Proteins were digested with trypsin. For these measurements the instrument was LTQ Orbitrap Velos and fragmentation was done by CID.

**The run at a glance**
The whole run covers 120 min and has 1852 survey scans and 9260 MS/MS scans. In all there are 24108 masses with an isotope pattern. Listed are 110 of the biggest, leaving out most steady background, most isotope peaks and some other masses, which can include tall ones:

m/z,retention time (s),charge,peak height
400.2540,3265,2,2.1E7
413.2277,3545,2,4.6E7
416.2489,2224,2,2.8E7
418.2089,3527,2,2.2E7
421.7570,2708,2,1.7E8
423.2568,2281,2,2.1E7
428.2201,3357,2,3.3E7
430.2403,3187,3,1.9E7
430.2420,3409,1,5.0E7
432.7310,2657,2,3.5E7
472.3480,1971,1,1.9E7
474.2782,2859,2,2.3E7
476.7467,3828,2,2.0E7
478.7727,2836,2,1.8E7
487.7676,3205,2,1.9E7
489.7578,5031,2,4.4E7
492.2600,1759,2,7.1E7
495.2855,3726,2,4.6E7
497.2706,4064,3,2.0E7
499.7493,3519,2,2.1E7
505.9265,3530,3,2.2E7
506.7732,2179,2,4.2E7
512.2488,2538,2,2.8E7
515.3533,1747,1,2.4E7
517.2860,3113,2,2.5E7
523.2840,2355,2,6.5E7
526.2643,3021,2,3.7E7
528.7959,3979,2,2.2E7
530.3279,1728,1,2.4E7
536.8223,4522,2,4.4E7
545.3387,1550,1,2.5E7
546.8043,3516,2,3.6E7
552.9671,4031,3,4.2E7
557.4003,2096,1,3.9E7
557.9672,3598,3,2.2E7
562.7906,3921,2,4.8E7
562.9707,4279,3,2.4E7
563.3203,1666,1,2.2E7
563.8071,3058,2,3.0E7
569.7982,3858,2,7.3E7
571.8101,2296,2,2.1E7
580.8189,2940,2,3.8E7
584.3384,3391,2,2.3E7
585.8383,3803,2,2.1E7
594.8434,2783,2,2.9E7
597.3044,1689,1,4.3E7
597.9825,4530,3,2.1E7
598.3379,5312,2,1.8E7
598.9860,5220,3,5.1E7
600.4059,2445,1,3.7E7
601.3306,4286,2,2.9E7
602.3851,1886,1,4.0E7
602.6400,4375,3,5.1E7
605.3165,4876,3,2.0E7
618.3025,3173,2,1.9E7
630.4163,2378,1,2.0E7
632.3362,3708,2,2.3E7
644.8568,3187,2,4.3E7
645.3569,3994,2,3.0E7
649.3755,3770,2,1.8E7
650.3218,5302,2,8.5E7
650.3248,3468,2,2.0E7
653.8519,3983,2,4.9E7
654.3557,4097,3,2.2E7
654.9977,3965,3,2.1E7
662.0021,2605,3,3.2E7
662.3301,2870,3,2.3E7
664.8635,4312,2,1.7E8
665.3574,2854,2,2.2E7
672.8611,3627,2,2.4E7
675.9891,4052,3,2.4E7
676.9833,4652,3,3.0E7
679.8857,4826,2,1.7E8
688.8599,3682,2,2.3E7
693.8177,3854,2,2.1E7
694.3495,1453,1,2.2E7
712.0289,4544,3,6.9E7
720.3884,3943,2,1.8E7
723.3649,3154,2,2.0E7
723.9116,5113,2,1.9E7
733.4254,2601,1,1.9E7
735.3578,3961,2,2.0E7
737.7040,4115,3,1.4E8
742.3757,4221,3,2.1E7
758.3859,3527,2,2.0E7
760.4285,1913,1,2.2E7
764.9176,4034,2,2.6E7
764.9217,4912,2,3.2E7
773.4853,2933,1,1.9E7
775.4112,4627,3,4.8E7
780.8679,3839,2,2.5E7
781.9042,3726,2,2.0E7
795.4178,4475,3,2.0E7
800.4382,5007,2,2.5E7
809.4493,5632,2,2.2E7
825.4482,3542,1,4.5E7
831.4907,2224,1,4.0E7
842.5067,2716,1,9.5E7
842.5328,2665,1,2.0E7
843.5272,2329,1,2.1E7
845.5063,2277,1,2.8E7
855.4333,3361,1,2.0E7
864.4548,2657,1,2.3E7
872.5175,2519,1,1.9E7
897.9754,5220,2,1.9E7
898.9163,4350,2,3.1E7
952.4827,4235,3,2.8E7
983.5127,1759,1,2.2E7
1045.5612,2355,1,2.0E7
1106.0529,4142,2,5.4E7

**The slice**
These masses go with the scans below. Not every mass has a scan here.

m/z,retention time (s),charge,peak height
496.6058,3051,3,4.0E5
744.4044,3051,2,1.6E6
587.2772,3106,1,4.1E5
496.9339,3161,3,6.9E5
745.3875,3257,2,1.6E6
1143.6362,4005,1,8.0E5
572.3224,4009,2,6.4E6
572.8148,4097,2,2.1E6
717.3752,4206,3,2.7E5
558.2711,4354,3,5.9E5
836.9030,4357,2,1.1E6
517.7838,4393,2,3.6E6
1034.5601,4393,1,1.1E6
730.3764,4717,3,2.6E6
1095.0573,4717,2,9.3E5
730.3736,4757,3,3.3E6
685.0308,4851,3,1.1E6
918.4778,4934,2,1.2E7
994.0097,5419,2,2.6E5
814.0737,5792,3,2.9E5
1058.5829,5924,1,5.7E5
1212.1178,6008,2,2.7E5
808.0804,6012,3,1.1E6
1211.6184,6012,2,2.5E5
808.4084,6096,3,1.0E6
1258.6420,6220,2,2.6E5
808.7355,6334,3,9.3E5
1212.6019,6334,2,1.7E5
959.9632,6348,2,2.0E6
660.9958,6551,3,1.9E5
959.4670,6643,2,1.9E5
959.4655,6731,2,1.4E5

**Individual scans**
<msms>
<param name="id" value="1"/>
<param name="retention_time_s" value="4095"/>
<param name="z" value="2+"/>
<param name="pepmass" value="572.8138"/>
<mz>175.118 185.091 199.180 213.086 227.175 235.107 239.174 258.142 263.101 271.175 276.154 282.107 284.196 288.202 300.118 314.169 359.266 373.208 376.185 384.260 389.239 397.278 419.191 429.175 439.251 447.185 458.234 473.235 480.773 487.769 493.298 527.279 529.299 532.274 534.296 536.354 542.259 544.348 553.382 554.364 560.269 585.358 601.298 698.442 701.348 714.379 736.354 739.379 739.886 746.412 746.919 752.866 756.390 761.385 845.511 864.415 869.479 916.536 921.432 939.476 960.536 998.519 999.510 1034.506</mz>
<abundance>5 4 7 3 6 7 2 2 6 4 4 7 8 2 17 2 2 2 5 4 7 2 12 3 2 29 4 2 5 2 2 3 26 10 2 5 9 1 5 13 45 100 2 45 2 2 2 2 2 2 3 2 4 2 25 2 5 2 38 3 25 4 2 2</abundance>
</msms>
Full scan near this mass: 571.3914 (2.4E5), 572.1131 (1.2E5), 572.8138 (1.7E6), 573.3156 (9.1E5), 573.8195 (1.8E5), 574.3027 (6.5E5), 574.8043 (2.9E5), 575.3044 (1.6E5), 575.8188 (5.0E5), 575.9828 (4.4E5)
Assigned peaks:
y2	276.154
y3	389.239
y5	585.358
y6	698.442
y7	845.511
y8	960.536
y8++	480.773
y9++	529.299
b2	185.091
b3	300.118
b4	447.185
b5	560.269
b7	756.390
b8	869.479
b9	998.519
y2-H2O	258.142
b3-H2O	282.107
b4-H2O	429.175
b5-H2O	542.259
a4	419.191
a5	532.274
internal PD	213.086
internal DF-CO	235.107
internal DF	263.101
internal DFI	376.185
internal PVIQ(deam)	439.251
internal PDFI	473.235
Hits:
  SPDFIPVIQ(deam)K - 99%

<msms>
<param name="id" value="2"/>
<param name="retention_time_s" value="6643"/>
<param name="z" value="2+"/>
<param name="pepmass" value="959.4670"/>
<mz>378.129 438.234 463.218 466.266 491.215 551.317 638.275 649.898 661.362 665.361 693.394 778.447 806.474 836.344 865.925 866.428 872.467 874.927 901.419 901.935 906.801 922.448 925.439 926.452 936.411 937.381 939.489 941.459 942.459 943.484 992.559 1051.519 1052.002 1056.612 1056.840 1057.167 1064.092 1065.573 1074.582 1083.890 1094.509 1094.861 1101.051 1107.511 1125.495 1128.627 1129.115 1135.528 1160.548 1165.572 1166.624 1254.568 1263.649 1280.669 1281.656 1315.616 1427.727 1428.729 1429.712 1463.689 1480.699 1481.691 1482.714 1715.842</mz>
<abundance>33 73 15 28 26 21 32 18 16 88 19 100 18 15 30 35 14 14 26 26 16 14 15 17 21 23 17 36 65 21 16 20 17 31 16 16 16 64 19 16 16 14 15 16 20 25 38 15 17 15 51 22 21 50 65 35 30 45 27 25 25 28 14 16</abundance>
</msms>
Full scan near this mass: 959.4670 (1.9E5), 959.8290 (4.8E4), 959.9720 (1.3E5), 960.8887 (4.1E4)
Assigned peaks:
y4	438.234
y5	551.317
y6	665.361
y7	778.447
y9	1065.573
y10	1166.624
y11	1280.669
y12	1427.727
b3	378.129
b4	491.215
b5	638.275
b12	1480.699
y11-NH3	1263.649
b7-NH3	836.344
b8-H2O	936.411
b8-NH3	937.381
b12-NH3	1463.689
a4	463.218
y12 isotope	1428.729
b12 isotope	1481.691
Hits:
  FN(deam)DLFNTTWLNIYAGK - 95%

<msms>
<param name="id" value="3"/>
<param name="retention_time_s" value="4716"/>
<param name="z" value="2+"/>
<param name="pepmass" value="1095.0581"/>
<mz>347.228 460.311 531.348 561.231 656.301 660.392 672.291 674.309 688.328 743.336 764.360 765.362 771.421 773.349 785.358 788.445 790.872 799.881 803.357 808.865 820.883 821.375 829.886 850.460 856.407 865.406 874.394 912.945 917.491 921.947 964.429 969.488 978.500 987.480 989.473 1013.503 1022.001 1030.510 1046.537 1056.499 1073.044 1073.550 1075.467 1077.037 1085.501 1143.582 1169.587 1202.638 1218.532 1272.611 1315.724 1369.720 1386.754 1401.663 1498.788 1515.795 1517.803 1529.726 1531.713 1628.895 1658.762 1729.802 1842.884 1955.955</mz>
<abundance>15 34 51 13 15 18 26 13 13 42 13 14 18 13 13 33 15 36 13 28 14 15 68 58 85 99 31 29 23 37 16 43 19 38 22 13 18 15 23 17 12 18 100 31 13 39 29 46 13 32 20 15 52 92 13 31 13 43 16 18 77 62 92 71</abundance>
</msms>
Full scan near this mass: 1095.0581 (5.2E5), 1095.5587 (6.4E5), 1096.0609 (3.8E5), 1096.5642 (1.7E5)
Assigned peaks:
y3	347.228
y4	460.311
y5	531.348
y6	660.392
y7	788.445
y8	917.491
y9	1046.537
y10	1202.638
y11	1315.724
y12	1386.754
y13	1515.795
y14	1628.895
y15++	850.460
b5	561.231
b6	674.309
b7	803.357
b8	874.394
b9	987.480
b10	1143.582
b11	1272.611
b12	1401.663
b13	1529.726
b13++	765.362
b14	1658.762
b14++	829.886
b15	1729.802
b15++	865.406
b16	1842.884
b16++	921.947
b17	1955.955
b17++	978.500
b18++	1022.001
y7-NH3	771.421
y12-NH3	1369.720
y13-NH3	1498.788
b6-H2O	656.301
b14-H2O++	820.883
b14-NH3++	821.375
b15-H2O++	856.407
b16-H2O++	912.945
b18-NH3++	1013.503
Hits:
  MTQEALEAIRQ(deam)EQQ(deam)ALLSK - 99%

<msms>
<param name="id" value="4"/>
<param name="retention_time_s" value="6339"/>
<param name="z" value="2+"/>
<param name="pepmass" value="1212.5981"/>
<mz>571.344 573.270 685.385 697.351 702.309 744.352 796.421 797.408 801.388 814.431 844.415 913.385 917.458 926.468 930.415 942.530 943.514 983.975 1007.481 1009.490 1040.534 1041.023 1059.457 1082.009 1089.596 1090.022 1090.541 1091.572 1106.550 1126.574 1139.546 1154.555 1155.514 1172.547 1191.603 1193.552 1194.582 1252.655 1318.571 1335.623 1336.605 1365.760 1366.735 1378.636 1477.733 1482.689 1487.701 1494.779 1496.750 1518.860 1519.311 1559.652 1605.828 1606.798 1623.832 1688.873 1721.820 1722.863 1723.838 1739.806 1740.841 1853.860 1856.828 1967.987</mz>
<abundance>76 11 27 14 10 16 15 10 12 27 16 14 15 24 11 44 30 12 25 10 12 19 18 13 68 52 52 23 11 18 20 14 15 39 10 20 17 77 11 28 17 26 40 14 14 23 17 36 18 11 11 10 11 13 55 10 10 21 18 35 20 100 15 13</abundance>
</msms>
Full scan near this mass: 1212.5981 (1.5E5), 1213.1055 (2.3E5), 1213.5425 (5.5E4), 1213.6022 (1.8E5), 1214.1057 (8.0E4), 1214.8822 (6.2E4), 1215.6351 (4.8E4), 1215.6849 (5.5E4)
Assigned peaks:
y5	571.344
y6	685.385
y7	814.431
y8	942.530
y9	1089.596
y10	1252.655
y11	1365.760
y12	1494.779
y13	1623.832
y14	1722.863
y15++	926.468
y16++	983.975
y17++	1040.534
b5	573.270
b6	702.309
b7	801.388
b8	930.415
b9	1059.457
b10	1172.547
b11	1335.623
b12	1482.689
b14	1739.806
b15	1853.860
b18++	1090.022
b19++	1139.546
y7-H2O	796.421
y7-NH3	797.408
y12-NH3	1477.733
y13-H2O	1605.828
y13-NH3	1606.798
y15-H2O++	917.458
b8-NH3	913.385
b10-H2O	1154.555
b10-NH3	1155.514
b11-NH3	1318.571
b14-H2O	1721.820
Hits:
  MNVLDQ(deam)VEQ(deam)LYFKENPIDVK - 99%

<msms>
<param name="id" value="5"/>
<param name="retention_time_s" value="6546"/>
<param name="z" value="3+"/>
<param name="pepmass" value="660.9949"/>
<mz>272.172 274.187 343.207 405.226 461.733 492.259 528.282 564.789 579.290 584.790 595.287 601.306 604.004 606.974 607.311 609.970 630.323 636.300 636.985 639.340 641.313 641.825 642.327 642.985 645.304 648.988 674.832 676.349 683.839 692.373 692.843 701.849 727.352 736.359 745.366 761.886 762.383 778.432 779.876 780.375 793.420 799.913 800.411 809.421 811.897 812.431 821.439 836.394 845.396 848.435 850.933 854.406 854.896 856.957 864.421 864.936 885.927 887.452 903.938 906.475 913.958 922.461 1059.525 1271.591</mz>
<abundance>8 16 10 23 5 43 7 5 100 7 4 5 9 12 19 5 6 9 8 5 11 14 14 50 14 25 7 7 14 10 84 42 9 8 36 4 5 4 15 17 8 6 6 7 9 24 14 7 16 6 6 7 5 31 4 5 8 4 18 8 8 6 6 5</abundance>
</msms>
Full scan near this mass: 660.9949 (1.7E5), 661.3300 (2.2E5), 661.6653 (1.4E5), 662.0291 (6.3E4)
Assigned peaks:
y2	274.187
y3	405.226
y4	492.259
y5	579.290
y6	692.373
y7	793.420
y8	922.461
y8++	461.733
y11++	639.340
y14++	811.897
b10	1059.525
b12-H2O	1271.591
Hits:
  GSTLTDEEIIETISSMVR - 99%

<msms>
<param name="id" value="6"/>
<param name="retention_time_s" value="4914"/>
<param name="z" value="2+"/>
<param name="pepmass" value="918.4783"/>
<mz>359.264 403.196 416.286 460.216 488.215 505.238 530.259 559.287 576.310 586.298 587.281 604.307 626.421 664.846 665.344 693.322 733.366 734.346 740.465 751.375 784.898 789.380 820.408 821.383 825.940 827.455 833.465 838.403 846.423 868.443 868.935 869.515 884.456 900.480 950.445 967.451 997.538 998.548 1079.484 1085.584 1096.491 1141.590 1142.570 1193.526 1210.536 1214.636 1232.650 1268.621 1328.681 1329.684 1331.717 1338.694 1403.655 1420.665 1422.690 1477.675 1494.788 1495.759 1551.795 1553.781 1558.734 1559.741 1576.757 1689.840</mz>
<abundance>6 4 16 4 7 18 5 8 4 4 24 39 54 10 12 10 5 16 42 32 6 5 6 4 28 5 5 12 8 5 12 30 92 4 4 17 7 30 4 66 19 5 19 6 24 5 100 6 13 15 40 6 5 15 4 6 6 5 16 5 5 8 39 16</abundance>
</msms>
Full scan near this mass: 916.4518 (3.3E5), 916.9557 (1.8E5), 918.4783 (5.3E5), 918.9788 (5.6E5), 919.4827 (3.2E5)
Assigned peaks:
y3	359.264
y4	416.286
y6	626.421
y7	740.465
y8	869.515
y9	998.548
y10	1085.584
y11	1232.650
y12	1331.717
y13	1494.788
y14	1551.795
y15++	825.940
b5	505.238
b6	604.307
b7	751.375
b8	838.403
b9	967.451
b10	1096.491
b11	1210.536
b13	1420.665
b14	1477.675
b15	1576.757
b16	1689.840
y11-H2O	1214.636
b5-NH3	488.215
b6-H2O	586.298
b6-NH3	587.281
b7-H2O	733.366
b7-NH3	734.346
b8-NH3	821.383
b13-NH3	1403.655
b15-H2O	1558.734
b15-NH3	1559.741
a6	576.310
Hits:
  GQVGYVFSEENPLGVIK - 99%

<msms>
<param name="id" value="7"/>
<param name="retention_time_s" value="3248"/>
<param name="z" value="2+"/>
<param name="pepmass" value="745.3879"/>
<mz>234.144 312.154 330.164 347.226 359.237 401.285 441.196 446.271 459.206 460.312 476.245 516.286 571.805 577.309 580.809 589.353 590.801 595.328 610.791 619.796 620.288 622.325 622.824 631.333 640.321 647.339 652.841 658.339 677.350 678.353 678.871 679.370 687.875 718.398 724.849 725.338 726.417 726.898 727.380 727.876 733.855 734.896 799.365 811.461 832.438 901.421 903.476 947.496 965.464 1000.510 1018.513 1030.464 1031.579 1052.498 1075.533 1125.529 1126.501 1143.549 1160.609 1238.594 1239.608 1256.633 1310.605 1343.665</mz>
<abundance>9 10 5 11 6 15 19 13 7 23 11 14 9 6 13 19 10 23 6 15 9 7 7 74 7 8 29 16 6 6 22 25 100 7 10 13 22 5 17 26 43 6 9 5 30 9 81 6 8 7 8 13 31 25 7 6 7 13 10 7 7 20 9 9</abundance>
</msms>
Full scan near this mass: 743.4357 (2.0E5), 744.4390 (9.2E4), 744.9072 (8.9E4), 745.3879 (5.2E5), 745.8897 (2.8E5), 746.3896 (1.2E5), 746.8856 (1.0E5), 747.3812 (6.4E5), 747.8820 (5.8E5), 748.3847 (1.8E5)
Assigned peaks:
y2	234.144
y3	347.226
y4	460.312
y5	589.353
y6	718.398
y7	832.438
y8	903.476
y9++	516.286
y10	1160.609
y10++	580.809
y11++	631.333
y12++	687.875
b3	330.164
b4	459.206
b6	658.339
b8	901.421
b9	1030.464
b10	1143.549
b11	1256.633
b12	1343.665
y10-H2O++	571.805
y11-H2O++	622.325
y11-NH3++	622.824
y12-H2O++	678.871
b3-H2O	312.154
b4-H2O	441.196
b6-H2O	640.321
b10-H2O	1125.529
b11-NH3	1239.608
y12-H2O++ isotope	679.370
Hits:
  DLTQ(deam)KANQ(deam)ELLSK - 98%

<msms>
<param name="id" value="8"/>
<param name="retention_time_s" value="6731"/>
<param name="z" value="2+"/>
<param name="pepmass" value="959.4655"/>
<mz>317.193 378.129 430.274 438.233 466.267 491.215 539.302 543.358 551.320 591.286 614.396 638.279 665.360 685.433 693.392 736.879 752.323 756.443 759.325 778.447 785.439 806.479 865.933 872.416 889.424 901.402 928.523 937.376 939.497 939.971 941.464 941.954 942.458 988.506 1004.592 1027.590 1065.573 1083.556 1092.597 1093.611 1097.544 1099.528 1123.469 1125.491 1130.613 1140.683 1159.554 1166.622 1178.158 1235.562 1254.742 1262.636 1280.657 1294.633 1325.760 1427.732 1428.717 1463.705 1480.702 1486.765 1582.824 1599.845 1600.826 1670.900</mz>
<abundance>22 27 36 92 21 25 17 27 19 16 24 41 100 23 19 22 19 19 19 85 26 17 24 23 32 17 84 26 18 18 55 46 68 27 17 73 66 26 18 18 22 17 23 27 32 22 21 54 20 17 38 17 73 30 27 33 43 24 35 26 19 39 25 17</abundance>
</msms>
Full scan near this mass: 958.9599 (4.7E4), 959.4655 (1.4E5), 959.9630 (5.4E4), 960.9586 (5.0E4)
The same precursor as scan 2. Shared peaks include scan 2's y4, y5, y6, y7, y9, y10, y11 and y12.
Assigned peaks:
y4	438.233
y5	551.320
y6	665.360
y7	778.447
y9	1065.573
y10	1166.622
y11	1280.657
y12	1427.732
b3	378.129
b4	491.215
b5	638.279
b6	752.323
b12	1480.702
y11-H2O	1262.636
b9-NH3	1123.469
b10-H2O	1235.562
Hits:
  FN(deam)DLFNTTWLNIYAGK - 95%

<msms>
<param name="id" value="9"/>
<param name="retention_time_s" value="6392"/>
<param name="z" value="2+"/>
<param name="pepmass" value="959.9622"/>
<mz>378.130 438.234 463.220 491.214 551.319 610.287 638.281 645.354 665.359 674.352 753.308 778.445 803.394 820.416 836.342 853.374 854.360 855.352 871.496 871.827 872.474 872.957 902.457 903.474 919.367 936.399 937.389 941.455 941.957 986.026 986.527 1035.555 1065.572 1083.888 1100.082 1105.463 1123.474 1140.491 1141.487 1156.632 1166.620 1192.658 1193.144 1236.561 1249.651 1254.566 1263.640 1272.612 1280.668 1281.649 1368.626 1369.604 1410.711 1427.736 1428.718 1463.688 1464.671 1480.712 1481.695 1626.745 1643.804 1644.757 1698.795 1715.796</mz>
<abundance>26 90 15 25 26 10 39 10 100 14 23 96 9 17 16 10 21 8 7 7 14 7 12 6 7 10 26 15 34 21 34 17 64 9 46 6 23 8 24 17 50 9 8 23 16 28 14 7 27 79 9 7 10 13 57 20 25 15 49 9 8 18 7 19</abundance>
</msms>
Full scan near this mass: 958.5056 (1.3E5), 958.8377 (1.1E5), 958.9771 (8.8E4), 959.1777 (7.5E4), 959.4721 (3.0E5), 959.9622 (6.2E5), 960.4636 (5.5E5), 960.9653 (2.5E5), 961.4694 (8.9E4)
Relative to scan 2, the neutral mass is about 0.99 Da heavier. The peaks in common include scan 2's b4, b5, y4, y5, y6, y7, y9 and y10. Shifted by that mass: that scan's b12 to 1481.695, y11 to 1281.649, y12 to 1428.718.
Assigned peaks:
y4	438.234
y5	551.319
y6	665.359
y7	778.445
y9	1065.572
y10	1166.620
y11	1281.649
y12	1428.718
b3	378.130
b4	491.214
b5	638.281
b6	753.308
b7	854.360
b9	1141.487
b10	1254.566
b12	1481.695
b13	1644.757
b14	1715.796
y11-H2O	1263.640
y12-H2O	1410.711
b7-H2O	836.342
b8-H2O	937.389
b9-H2O	1123.474
b10-H2O	1236.561
b12-H2O	1463.688
b12-NH3	1464.671
b13-H2O	1626.745
a4	463.220
a5	610.287
Hits:
  FN(deam)DLFN(deam)TTWLNIYAGK - 95%

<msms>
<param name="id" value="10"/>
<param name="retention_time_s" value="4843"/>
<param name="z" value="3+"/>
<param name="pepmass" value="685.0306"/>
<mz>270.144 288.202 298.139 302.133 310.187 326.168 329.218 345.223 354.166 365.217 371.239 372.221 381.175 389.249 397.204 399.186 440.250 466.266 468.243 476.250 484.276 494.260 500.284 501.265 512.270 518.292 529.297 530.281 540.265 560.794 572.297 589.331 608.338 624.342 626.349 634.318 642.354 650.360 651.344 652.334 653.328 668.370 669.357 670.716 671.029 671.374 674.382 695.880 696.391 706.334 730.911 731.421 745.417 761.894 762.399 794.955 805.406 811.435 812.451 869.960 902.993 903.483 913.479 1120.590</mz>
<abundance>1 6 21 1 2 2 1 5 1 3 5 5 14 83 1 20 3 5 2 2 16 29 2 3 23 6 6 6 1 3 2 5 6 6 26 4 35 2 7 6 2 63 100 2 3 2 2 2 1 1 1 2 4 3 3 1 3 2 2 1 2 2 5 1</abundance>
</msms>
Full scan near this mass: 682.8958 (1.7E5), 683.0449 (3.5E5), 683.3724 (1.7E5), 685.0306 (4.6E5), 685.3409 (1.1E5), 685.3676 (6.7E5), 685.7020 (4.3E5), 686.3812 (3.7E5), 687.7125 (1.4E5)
Assigned peaks:
y9++	512.270
y10	1120.590
y10++	560.794
y12++	674.382
y13++	730.911
y14++	812.451
y15++	869.960
y16++	913.479
b7	706.334
b8	805.406
Hits:
  AGVSN(deam)YIVKPFTVATLQ(deam)DK - 65%

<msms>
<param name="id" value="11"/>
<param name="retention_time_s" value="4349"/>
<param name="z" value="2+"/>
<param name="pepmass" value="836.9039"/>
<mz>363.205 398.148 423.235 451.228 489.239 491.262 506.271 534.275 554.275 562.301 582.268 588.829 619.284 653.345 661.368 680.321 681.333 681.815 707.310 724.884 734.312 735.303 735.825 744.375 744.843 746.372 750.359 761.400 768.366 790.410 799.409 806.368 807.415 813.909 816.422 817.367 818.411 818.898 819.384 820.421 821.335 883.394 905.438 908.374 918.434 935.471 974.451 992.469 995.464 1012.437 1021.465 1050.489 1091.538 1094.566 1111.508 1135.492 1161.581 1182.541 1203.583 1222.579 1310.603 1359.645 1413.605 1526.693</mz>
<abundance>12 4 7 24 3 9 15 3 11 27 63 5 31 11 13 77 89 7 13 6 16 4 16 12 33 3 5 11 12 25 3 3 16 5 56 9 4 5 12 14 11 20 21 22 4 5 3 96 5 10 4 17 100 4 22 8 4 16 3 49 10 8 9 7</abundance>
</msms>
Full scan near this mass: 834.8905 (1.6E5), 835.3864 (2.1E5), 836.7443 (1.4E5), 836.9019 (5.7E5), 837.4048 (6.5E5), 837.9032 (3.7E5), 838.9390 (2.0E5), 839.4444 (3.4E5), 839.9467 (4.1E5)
Assigned peaks:
y3	363.205
y4	491.262
y5	562.301
y6	661.368
y7	790.410
y8	905.438
y9	992.469
y10	1091.538
y11	1222.579
y12	1359.645
y12++	680.321
y13++	744.843
b4	451.228
b5	582.268
b6	681.333
b7	768.366
b8	883.394
b9	1012.437
b10	1111.508
b11	1182.541
b12	1310.603
b13	1413.605
b13++	707.310
b14	1526.693
y9-H2O	974.451
b7-H2O	750.359
a4	423.235
a5	554.275
a6	653.345
internal EHM	398.148
Hits:
  AIEHMVSDEVAQCLK - 99%

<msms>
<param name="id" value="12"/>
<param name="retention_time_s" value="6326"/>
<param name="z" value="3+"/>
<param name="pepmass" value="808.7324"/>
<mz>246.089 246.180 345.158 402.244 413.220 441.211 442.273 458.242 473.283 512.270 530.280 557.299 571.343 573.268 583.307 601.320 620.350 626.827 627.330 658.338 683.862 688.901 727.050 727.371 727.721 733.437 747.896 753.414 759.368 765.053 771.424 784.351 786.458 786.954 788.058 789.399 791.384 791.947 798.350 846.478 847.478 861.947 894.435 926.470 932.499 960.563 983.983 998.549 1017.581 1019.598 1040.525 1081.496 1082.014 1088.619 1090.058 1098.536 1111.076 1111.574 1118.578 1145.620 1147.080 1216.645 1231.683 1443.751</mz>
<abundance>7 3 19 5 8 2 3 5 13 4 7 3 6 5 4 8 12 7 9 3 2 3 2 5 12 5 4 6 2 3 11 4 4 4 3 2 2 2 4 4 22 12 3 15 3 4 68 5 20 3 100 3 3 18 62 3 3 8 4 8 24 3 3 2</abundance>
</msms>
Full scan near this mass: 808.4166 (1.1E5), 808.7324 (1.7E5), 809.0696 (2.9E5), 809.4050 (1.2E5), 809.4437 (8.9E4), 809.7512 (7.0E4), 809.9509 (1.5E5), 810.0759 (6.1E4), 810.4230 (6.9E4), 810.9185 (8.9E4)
The same neutral mass as scan 4, in a different charge state and at about the same time. A modification may sit on another residue here, which would move the fragments between the two sites. Shared peaks include scan 4's b5, y5, y15++, y16++ and y17++.
Assigned peaks:
y2	246.180
y5	571.343
y11++	683.862
y12++	747.896
y14++	861.947
y15++	926.470
y16++	983.983
y17++	1040.525
y18++	1090.058
y19++	1147.080
y19+++	765.053
b2	246.089
b3	345.158
b4	458.242
b5	573.268
b4-NH3	441.211
b7-NH3	784.351
b18-NH3++	1081.496
Hits:
  MNVLDQ(deam)VEQLYFKEN(deam)PIDVK - 60%
  MNVLDQ(deam)VEQ(deam)LYFKENPIDVK - 35%

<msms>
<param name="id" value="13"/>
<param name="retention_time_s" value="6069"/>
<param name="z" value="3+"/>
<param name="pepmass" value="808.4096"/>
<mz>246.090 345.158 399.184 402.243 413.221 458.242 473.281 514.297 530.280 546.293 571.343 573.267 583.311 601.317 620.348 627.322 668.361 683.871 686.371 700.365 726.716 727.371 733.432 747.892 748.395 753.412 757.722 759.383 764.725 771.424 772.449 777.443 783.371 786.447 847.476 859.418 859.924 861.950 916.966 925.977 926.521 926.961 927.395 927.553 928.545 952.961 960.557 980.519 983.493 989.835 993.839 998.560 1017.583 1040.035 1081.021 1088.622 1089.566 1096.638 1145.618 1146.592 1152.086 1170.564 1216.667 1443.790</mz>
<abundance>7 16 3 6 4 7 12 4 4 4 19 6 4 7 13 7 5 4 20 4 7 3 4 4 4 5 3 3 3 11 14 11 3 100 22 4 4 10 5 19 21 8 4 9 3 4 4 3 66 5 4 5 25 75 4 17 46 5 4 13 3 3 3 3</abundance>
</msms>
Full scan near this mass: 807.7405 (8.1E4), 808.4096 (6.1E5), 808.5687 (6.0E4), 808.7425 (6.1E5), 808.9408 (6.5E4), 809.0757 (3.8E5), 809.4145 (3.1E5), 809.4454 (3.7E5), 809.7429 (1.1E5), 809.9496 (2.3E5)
Against scan 4, the neutral mass is about 0.97 Da lighter. The peaks in common include that scan's b5 and y5. Shifted by that mass, divided by the ion's charge: that scan's y15++ to 925.977, y16++ to 983.493, y17++ to 1040.035.
Assigned peaks:
y5	571.343
y6	686.371
y10++	627.322
y11++	683.871
y12++	747.892
y14++	861.950
y15++	925.977
y16++	983.493
y17++	1040.035
y18++	1089.566
y18+++	726.716
y19++	1146.592
y19+++	764.725
b2	246.090
b3	345.158
b4	458.242
b5	573.267
y6-H2O	668.361
y15-H2O++	916.966
b7-NH3	783.371
b18-NH3++	1081.021
y12++ isotope	748.395
Hits:
  MNVLDQVEQLYFKEN(deam)PIDVK - 99%

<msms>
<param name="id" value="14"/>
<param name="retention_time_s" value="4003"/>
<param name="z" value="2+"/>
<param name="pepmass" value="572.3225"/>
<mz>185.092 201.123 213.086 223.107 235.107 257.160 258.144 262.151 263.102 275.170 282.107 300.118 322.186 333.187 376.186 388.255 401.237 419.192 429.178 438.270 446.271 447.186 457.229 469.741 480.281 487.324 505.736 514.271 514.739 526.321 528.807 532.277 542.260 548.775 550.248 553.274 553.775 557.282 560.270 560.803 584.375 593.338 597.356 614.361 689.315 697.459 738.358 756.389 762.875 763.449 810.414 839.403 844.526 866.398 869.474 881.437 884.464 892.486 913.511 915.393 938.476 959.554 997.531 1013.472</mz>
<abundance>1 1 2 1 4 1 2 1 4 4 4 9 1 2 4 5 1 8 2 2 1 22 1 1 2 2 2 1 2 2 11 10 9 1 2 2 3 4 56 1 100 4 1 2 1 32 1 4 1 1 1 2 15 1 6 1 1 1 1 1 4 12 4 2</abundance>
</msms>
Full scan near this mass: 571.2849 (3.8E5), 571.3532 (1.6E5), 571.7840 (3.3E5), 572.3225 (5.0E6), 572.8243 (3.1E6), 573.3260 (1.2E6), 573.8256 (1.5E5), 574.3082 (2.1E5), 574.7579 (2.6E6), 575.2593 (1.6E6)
Against scan 1, this peptide measures about 0.98 Da lighter. Shared peaks include scan 1's b2, b3, b4, b5, b7 and b8. Moved by the same mass: that scan's b9 to 997.531, y2 to 275.170, y3 to 388.255, y5 to 584.375, y6 to 697.459.
Assigned peaks:
y2	275.170
y3	388.255
y4	487.324
y5	584.375
y6	697.459
y7	844.526
y8	959.554
y8++	480.281
y9++	528.807
b2	185.092
b3	300.118
b4	447.186
b5	560.270
b7	756.389
b8	869.474
b9	997.531
y2-H2O	257.160
y2-NH3	258.144
b3-H2O	282.107
b4-H2O	429.178
b5-H2O	542.260
a4	419.192
a5	532.277
internal PD	213.086
internal DF-CO	235.107
internal DF	263.102
internal DFI	376.186
internal PVIQ	438.270
Hits:
  SPDFIPVIQK - 99%

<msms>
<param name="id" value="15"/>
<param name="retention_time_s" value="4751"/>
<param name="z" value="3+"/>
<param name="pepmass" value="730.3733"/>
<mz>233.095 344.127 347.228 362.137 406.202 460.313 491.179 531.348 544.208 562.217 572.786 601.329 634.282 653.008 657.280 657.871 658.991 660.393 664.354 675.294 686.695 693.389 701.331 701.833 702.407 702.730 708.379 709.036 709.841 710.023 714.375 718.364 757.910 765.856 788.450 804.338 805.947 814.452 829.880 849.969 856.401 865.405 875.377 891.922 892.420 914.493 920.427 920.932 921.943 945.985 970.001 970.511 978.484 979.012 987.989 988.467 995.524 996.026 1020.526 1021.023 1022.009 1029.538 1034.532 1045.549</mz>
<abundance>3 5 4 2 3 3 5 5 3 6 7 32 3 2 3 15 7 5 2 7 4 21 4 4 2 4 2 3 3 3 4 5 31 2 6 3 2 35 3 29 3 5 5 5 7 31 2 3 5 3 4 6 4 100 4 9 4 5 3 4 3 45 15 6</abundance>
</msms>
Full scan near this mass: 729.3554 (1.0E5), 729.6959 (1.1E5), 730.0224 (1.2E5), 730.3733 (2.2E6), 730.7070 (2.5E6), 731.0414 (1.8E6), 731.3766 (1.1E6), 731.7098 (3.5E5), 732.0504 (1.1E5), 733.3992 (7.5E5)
Same neutral mass as scan 3, at another charge. A modification may sit on another residue here, which would move the fragments between the two sites. The peaks in common include scan 3's b16++, b17++, b18++, y3, y4, y5, y6 and y7.
Assigned peaks:
y3	347.228
y4	460.313
y5	531.348
y6	660.393
y7	788.450
y9	1045.549
y10++	601.329
y11++	657.871
y12++	693.389
y13++	757.910
y14++	814.452
y15++	849.969
y16++	914.493
y17++	979.012
y17+++	653.008
y18++	1029.538
y18+++	686.695
b2	233.095
b3	362.137
b4	491.179
b5	562.217
b6	675.294
b7	804.338
b8	875.377
b9	988.467
b10++	572.786
b12++	701.331
b14++	829.880
b15++	865.405
b16++	921.943
b17++	978.484
b18++	1022.009
y14-NH3++	805.947
y17-H2O++	970.001
y18-H2O++	1020.526
y18-NH3++	1021.023
b3-H2O	344.127
b5-H2O	544.208
b15-H2O++	856.401
b12++ isotope	701.833
y17-H2O++ isotope	970.511
Hits:
  MTQ(deam)EALEAIRQEQQ(deam)ALLSK - 75%
  MTQ(deam)EALEAIRQEQ(deam)QALLSK - 20%

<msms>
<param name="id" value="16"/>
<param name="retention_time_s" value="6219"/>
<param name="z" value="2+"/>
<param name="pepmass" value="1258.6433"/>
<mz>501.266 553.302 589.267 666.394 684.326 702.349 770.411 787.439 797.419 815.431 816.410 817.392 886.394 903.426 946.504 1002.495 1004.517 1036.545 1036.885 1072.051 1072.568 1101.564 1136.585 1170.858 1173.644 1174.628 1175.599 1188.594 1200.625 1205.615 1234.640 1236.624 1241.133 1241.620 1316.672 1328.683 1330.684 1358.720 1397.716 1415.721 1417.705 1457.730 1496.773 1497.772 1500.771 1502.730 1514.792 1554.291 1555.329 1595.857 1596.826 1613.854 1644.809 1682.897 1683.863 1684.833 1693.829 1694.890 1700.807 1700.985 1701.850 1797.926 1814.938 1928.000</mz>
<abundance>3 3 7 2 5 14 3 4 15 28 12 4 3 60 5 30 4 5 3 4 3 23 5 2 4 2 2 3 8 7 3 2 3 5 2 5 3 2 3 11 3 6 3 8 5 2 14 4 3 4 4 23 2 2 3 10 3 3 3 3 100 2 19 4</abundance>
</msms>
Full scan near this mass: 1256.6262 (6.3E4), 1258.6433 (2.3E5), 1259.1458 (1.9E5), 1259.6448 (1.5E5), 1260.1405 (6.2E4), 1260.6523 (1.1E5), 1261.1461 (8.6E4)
Assigned peaks:
y8	903.426
y9	1002.495
y10	1101.564
y11	1200.625
y12	1328.683
y13	1457.730
y15	1701.850
y19++	1036.545
y20++	1072.051
y21++	1136.585
b6	589.267
b7	702.349
b8	815.431
b11	1188.594
b12	1316.672
b13	1415.721
b14	1514.792
b15	1613.854
b17	1814.938
b18	1928.000
y8-NH3	886.394
y15-NH3	1684.833
b7-H2O	684.326
b8-H2O	797.419
b13-H2O	1397.716
b14-H2O	1496.773
b14-NH3	1497.772
b15-H2O	1595.857
b15-NH3	1596.826
b16-H2O	1682.897
b16-NH3	1683.863
b17-NH3	1797.926
a8	787.439
Hits:
  LMEASGLLPFEQVVVSNLNNGER - 99%

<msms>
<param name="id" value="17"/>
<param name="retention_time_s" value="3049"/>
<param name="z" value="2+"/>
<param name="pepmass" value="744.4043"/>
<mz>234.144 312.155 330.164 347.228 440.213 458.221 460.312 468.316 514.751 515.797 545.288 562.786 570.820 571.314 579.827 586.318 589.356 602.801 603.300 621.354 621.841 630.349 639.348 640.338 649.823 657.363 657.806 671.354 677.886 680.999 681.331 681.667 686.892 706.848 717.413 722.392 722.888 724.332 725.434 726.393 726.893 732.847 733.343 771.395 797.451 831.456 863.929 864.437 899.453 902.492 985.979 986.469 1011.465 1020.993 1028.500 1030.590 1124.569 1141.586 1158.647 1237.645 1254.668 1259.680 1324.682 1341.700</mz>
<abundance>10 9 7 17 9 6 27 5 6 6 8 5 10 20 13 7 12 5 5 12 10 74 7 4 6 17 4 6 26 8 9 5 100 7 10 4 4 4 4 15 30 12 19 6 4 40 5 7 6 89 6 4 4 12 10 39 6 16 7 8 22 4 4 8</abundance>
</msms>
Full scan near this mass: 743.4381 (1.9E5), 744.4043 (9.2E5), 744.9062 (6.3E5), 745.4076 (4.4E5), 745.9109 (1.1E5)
Against scan 7, this peptide measures about 1.97 Da lighter. Shared peaks include that scan's b3, y2, y3, y4 and y5. Shifted by that mass: that scan's b8 to 899.453, b9 to 1028.500, b10 to 1141.586, b11 to 1254.668, b12 to 1341.700.
Assigned peaks:
y2	234.144
y3	347.228
y4	460.312
y5	589.356
y6	717.413
y7	831.456
y8	902.492
y9	1030.590
y9++	515.797
y10	1158.647
y10++	579.827
y11	1259.680
y11++	630.349
y12++	686.892
b3	330.164
b4	458.221
b5	586.318
b7	771.395
b8	899.453
b9	1028.500
b9++	514.751
b10	1141.586
b11	1254.668
b12	1341.700
b12++	671.354
y10-H2O++	570.820
y10-NH3++	571.314
y11-NH3++	621.841
y12-H2O++	677.886
b3-H2O	312.155
b4-H2O	440.213
b6-H2O	639.348
b9-NH3	1011.465
b10-NH3++	562.786
b11-NH3	1237.645
b12-NH3	1324.682
Hits:
  DLTQKANQELLSK - 99%

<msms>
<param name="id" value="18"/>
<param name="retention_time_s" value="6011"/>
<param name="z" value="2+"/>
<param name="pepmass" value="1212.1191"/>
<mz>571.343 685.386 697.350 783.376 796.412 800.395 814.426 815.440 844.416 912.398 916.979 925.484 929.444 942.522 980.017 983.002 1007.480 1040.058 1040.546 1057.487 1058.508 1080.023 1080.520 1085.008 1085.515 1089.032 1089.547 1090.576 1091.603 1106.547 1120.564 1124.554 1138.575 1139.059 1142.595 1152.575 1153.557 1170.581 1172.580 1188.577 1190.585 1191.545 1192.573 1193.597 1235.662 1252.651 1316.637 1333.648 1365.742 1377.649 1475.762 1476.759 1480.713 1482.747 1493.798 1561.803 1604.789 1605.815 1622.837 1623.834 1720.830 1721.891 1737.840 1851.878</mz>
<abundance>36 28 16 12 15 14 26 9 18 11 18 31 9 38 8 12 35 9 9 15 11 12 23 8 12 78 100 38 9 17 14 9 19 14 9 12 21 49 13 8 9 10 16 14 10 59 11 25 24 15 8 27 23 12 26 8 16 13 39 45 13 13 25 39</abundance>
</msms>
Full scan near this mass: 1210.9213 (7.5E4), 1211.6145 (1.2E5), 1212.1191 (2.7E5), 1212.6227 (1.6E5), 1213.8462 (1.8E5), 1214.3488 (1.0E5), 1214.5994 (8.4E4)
Assigned peaks:
y5	571.343
y6	685.386
y7	814.426
y8	942.522
y10	1252.651
y11	1365.742
y12	1493.798
y13	1622.837
y14	1721.891
y15++	925.484
y16++	983.002
b7	800.395
b8	929.444
b9	1057.487
b10	1170.581
b11	1333.648
b12	1480.713
b14	1737.840
b15	1851.878
b18++	1089.032
b19++	1138.575
y7-H2O	796.412
y12-H2O	1475.762
y12-NH3	1476.759
y13-NH3	1605.815
y15-NH3++	916.979
b7-NH3	783.376
b8-NH3	912.398
b10-H2O	1152.575
b10-NH3	1153.557
b14-NH3	1720.830
b18-H2O++	1080.023
b18-NH3++	1080.520
y13 isotope	1623.834
Hits:
  MNVLDQVEQLYFKENPIDVK picked at isotope +1 - 99%

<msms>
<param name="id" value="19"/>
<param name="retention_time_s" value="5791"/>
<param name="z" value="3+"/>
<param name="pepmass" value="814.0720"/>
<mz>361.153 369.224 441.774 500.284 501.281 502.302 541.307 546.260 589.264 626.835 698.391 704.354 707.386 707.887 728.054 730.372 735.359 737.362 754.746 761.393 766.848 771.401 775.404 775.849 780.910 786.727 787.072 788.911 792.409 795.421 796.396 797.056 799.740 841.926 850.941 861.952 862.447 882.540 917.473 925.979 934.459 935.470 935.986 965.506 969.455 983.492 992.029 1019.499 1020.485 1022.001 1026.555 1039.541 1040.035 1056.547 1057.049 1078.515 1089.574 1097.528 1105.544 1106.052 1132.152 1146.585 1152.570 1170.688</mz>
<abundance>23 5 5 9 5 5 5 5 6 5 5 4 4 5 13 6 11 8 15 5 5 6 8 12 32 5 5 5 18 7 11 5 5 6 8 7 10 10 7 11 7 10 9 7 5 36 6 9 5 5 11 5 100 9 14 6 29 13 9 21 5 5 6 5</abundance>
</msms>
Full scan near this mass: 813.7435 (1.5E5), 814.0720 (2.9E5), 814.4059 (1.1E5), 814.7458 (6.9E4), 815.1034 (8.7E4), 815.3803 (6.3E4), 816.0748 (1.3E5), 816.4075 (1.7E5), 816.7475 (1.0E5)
Assigned peaks: -
Hits: no confident match

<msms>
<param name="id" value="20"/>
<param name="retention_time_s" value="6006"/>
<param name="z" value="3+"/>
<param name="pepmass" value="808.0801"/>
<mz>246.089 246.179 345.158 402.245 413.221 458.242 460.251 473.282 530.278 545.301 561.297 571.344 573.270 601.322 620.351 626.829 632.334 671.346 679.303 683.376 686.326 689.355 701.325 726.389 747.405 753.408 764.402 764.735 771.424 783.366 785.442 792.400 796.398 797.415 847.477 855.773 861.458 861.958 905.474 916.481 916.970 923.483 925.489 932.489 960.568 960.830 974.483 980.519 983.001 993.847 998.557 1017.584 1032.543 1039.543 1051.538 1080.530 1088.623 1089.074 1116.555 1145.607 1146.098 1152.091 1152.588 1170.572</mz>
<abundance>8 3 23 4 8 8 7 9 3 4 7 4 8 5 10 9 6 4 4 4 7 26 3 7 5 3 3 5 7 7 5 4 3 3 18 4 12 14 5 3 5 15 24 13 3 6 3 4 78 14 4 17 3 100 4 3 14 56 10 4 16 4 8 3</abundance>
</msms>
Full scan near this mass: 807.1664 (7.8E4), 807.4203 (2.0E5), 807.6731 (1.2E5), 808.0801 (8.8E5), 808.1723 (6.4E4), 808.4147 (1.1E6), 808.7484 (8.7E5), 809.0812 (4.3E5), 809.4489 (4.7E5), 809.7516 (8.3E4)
Compared with scan 13, this peptide measures about 0.99 Da lighter. Shared peaks include scan 13's b2, b3, b4, b5 and y5. Shifted by that mass, divided by the ion's charge: scan 13's y10++ to 626.829, y11++ to 683.376, y12++ to 747.405, y14++ to 861.458, y15++ to 925.489.
Assigned peaks:
y2	246.179
y5	571.344
y9++	545.301
y10++	626.829
y11++	683.376
y12++	747.405
y14++	861.458
y15++	925.489
y16++	983.001
y17++	1039.543
y18++	1089.074
y18+++	726.389
y19++	1146.098
y19+++	764.402
b2	246.089
b3	345.158
b4	458.242
b5	573.270
b6	701.325
b10	1170.572
y15-H2O++	916.481
y15-NH3++	916.970
y16-NH3++	974.483
b7-NH3	783.366
b13-NH3++	796.398
b18-NH3++	1080.530
y19+++ isotope	764.735
y14++ isotope	861.958
Hits:
  MNVLDQVEQLYFKENPIDVK - 99%

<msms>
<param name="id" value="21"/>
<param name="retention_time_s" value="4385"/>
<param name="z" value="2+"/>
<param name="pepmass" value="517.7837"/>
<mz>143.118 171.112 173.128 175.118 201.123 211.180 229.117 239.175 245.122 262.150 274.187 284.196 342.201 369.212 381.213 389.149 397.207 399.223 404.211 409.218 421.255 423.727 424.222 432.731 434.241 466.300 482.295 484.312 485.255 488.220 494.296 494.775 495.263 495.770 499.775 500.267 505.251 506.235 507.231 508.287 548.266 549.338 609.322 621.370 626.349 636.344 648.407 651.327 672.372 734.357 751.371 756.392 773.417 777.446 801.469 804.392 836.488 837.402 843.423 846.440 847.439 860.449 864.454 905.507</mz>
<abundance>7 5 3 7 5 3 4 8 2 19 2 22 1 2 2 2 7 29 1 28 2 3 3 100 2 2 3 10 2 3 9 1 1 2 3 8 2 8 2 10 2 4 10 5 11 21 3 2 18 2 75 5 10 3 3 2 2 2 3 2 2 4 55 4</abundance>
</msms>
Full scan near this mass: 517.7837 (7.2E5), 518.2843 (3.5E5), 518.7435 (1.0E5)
Assigned peaks:
y1	175.118
y2	262.150
y3	409.218
y5	636.344
y6	751.371
y7	864.454
y7++	432.731
b2	171.112
b3	284.196
b4	399.223
b6	626.349
b7	773.417
b8	860.449
y2-NH3	245.122
y4-H2O	505.251
y4-NH3	506.235
y7-H2O	846.440
y7-H2O++	423.727
y7-NH3++	424.222
b4-H2O	381.213
b5-H2O	494.296
b6-NH3	609.322
b7-NH3	756.392
b8-NH3	843.423
a2	143.118
internal ID-CO	201.123
internal ID	229.117
internal IID	342.201
Hits:
  GIIDLNFSR - 99%

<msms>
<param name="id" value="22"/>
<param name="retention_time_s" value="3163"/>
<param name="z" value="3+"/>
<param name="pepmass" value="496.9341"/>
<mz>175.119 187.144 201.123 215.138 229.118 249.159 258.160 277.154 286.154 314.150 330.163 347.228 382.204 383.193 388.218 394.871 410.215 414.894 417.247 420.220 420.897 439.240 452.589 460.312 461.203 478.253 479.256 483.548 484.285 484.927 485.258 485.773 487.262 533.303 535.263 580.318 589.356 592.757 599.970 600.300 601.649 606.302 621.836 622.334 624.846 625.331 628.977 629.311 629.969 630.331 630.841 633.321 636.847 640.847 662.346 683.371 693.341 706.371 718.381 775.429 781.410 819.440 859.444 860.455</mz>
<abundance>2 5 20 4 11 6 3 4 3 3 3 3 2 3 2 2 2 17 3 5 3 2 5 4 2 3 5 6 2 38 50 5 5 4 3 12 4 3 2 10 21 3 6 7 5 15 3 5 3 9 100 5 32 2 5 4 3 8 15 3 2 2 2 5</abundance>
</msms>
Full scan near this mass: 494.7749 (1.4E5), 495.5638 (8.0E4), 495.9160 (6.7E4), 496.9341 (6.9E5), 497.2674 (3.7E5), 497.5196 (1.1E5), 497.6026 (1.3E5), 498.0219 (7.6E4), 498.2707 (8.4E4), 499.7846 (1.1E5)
Assigned peaks:
y3	347.228
y4	460.312
y5	589.356
y10++	580.318
y11++	630.841
y11+++	420.897
b2	229.118
b3	330.163
y11-H2O++	621.836
y11-NH3++	622.334
a2	201.123
internal Q(deam)ELL	485.258
Hits:
  DLTQKANQ(deam)ELLSK - 15%
  DLTQ(deam)KANQELLSK - 10%
  DLTQKAN(deam)QELLSK - 10%

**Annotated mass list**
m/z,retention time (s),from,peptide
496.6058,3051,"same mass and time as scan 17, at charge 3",DLTQKANQELLSK
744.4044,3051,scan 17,DLTQKANQELLSK
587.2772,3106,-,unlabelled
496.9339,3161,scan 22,DLTQKANQ(deam)ELLSK (only a guess)
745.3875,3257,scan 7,DLTQ(deam)KANQ(deam)ELLSK
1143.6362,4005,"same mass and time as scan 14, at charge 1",SPDFIPVIQK
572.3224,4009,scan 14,SPDFIPVIQK
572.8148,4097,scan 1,SPDFIPVIQ(deam)K
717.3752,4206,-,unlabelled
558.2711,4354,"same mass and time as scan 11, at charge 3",AIEHMVSDEVAQCLK
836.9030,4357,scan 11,AIEHMVSDEVAQCLK
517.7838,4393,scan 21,GIIDLNFSR
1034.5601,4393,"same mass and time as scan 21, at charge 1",GIIDLNFSR
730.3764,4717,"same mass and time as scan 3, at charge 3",MTQEALEAIRQ(deam)EQQ(deam)ALLSK
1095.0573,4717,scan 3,MTQEALEAIRQ(deam)EQQ(deam)ALLSK
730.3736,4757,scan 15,MTQ(deam)EALEAIRQEQQ(deam)ALLSK (site uncertain)
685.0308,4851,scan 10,AGVSN(deam)YIVKPFTVATLQ(deam)DK (uncertain)
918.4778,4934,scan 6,GQVGYVFSEENPLGVIK
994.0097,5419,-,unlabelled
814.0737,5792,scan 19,unlabelled
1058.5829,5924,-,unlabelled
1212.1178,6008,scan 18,MNVLDQVEQLYFKENPIDVK picked at isotope +1
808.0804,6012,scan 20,MNVLDQVEQLYFKENPIDVK
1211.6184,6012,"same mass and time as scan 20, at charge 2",MNVLDQVEQLYFKENPIDVK
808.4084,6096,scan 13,MNVLDQVEQLYFKEN(deam)PIDVK
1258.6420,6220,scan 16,LMEASGLLPFEQVVVSNLNNGER
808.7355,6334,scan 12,MNVLDQ(deam)VEQLYFKEN(deam)PIDVK (site uncertain)
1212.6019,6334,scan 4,MNVLDQ(deam)VEQ(deam)LYFKENPIDVK
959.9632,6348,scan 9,FN(deam)DLFN(deam)TTWLNIYAGK
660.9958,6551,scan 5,GSTLTDEEIIETISSMVR
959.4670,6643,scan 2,FN(deam)DLFNTTWLNIYAGK
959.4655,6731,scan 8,FN(deam)DLFNTTWLNIYAGK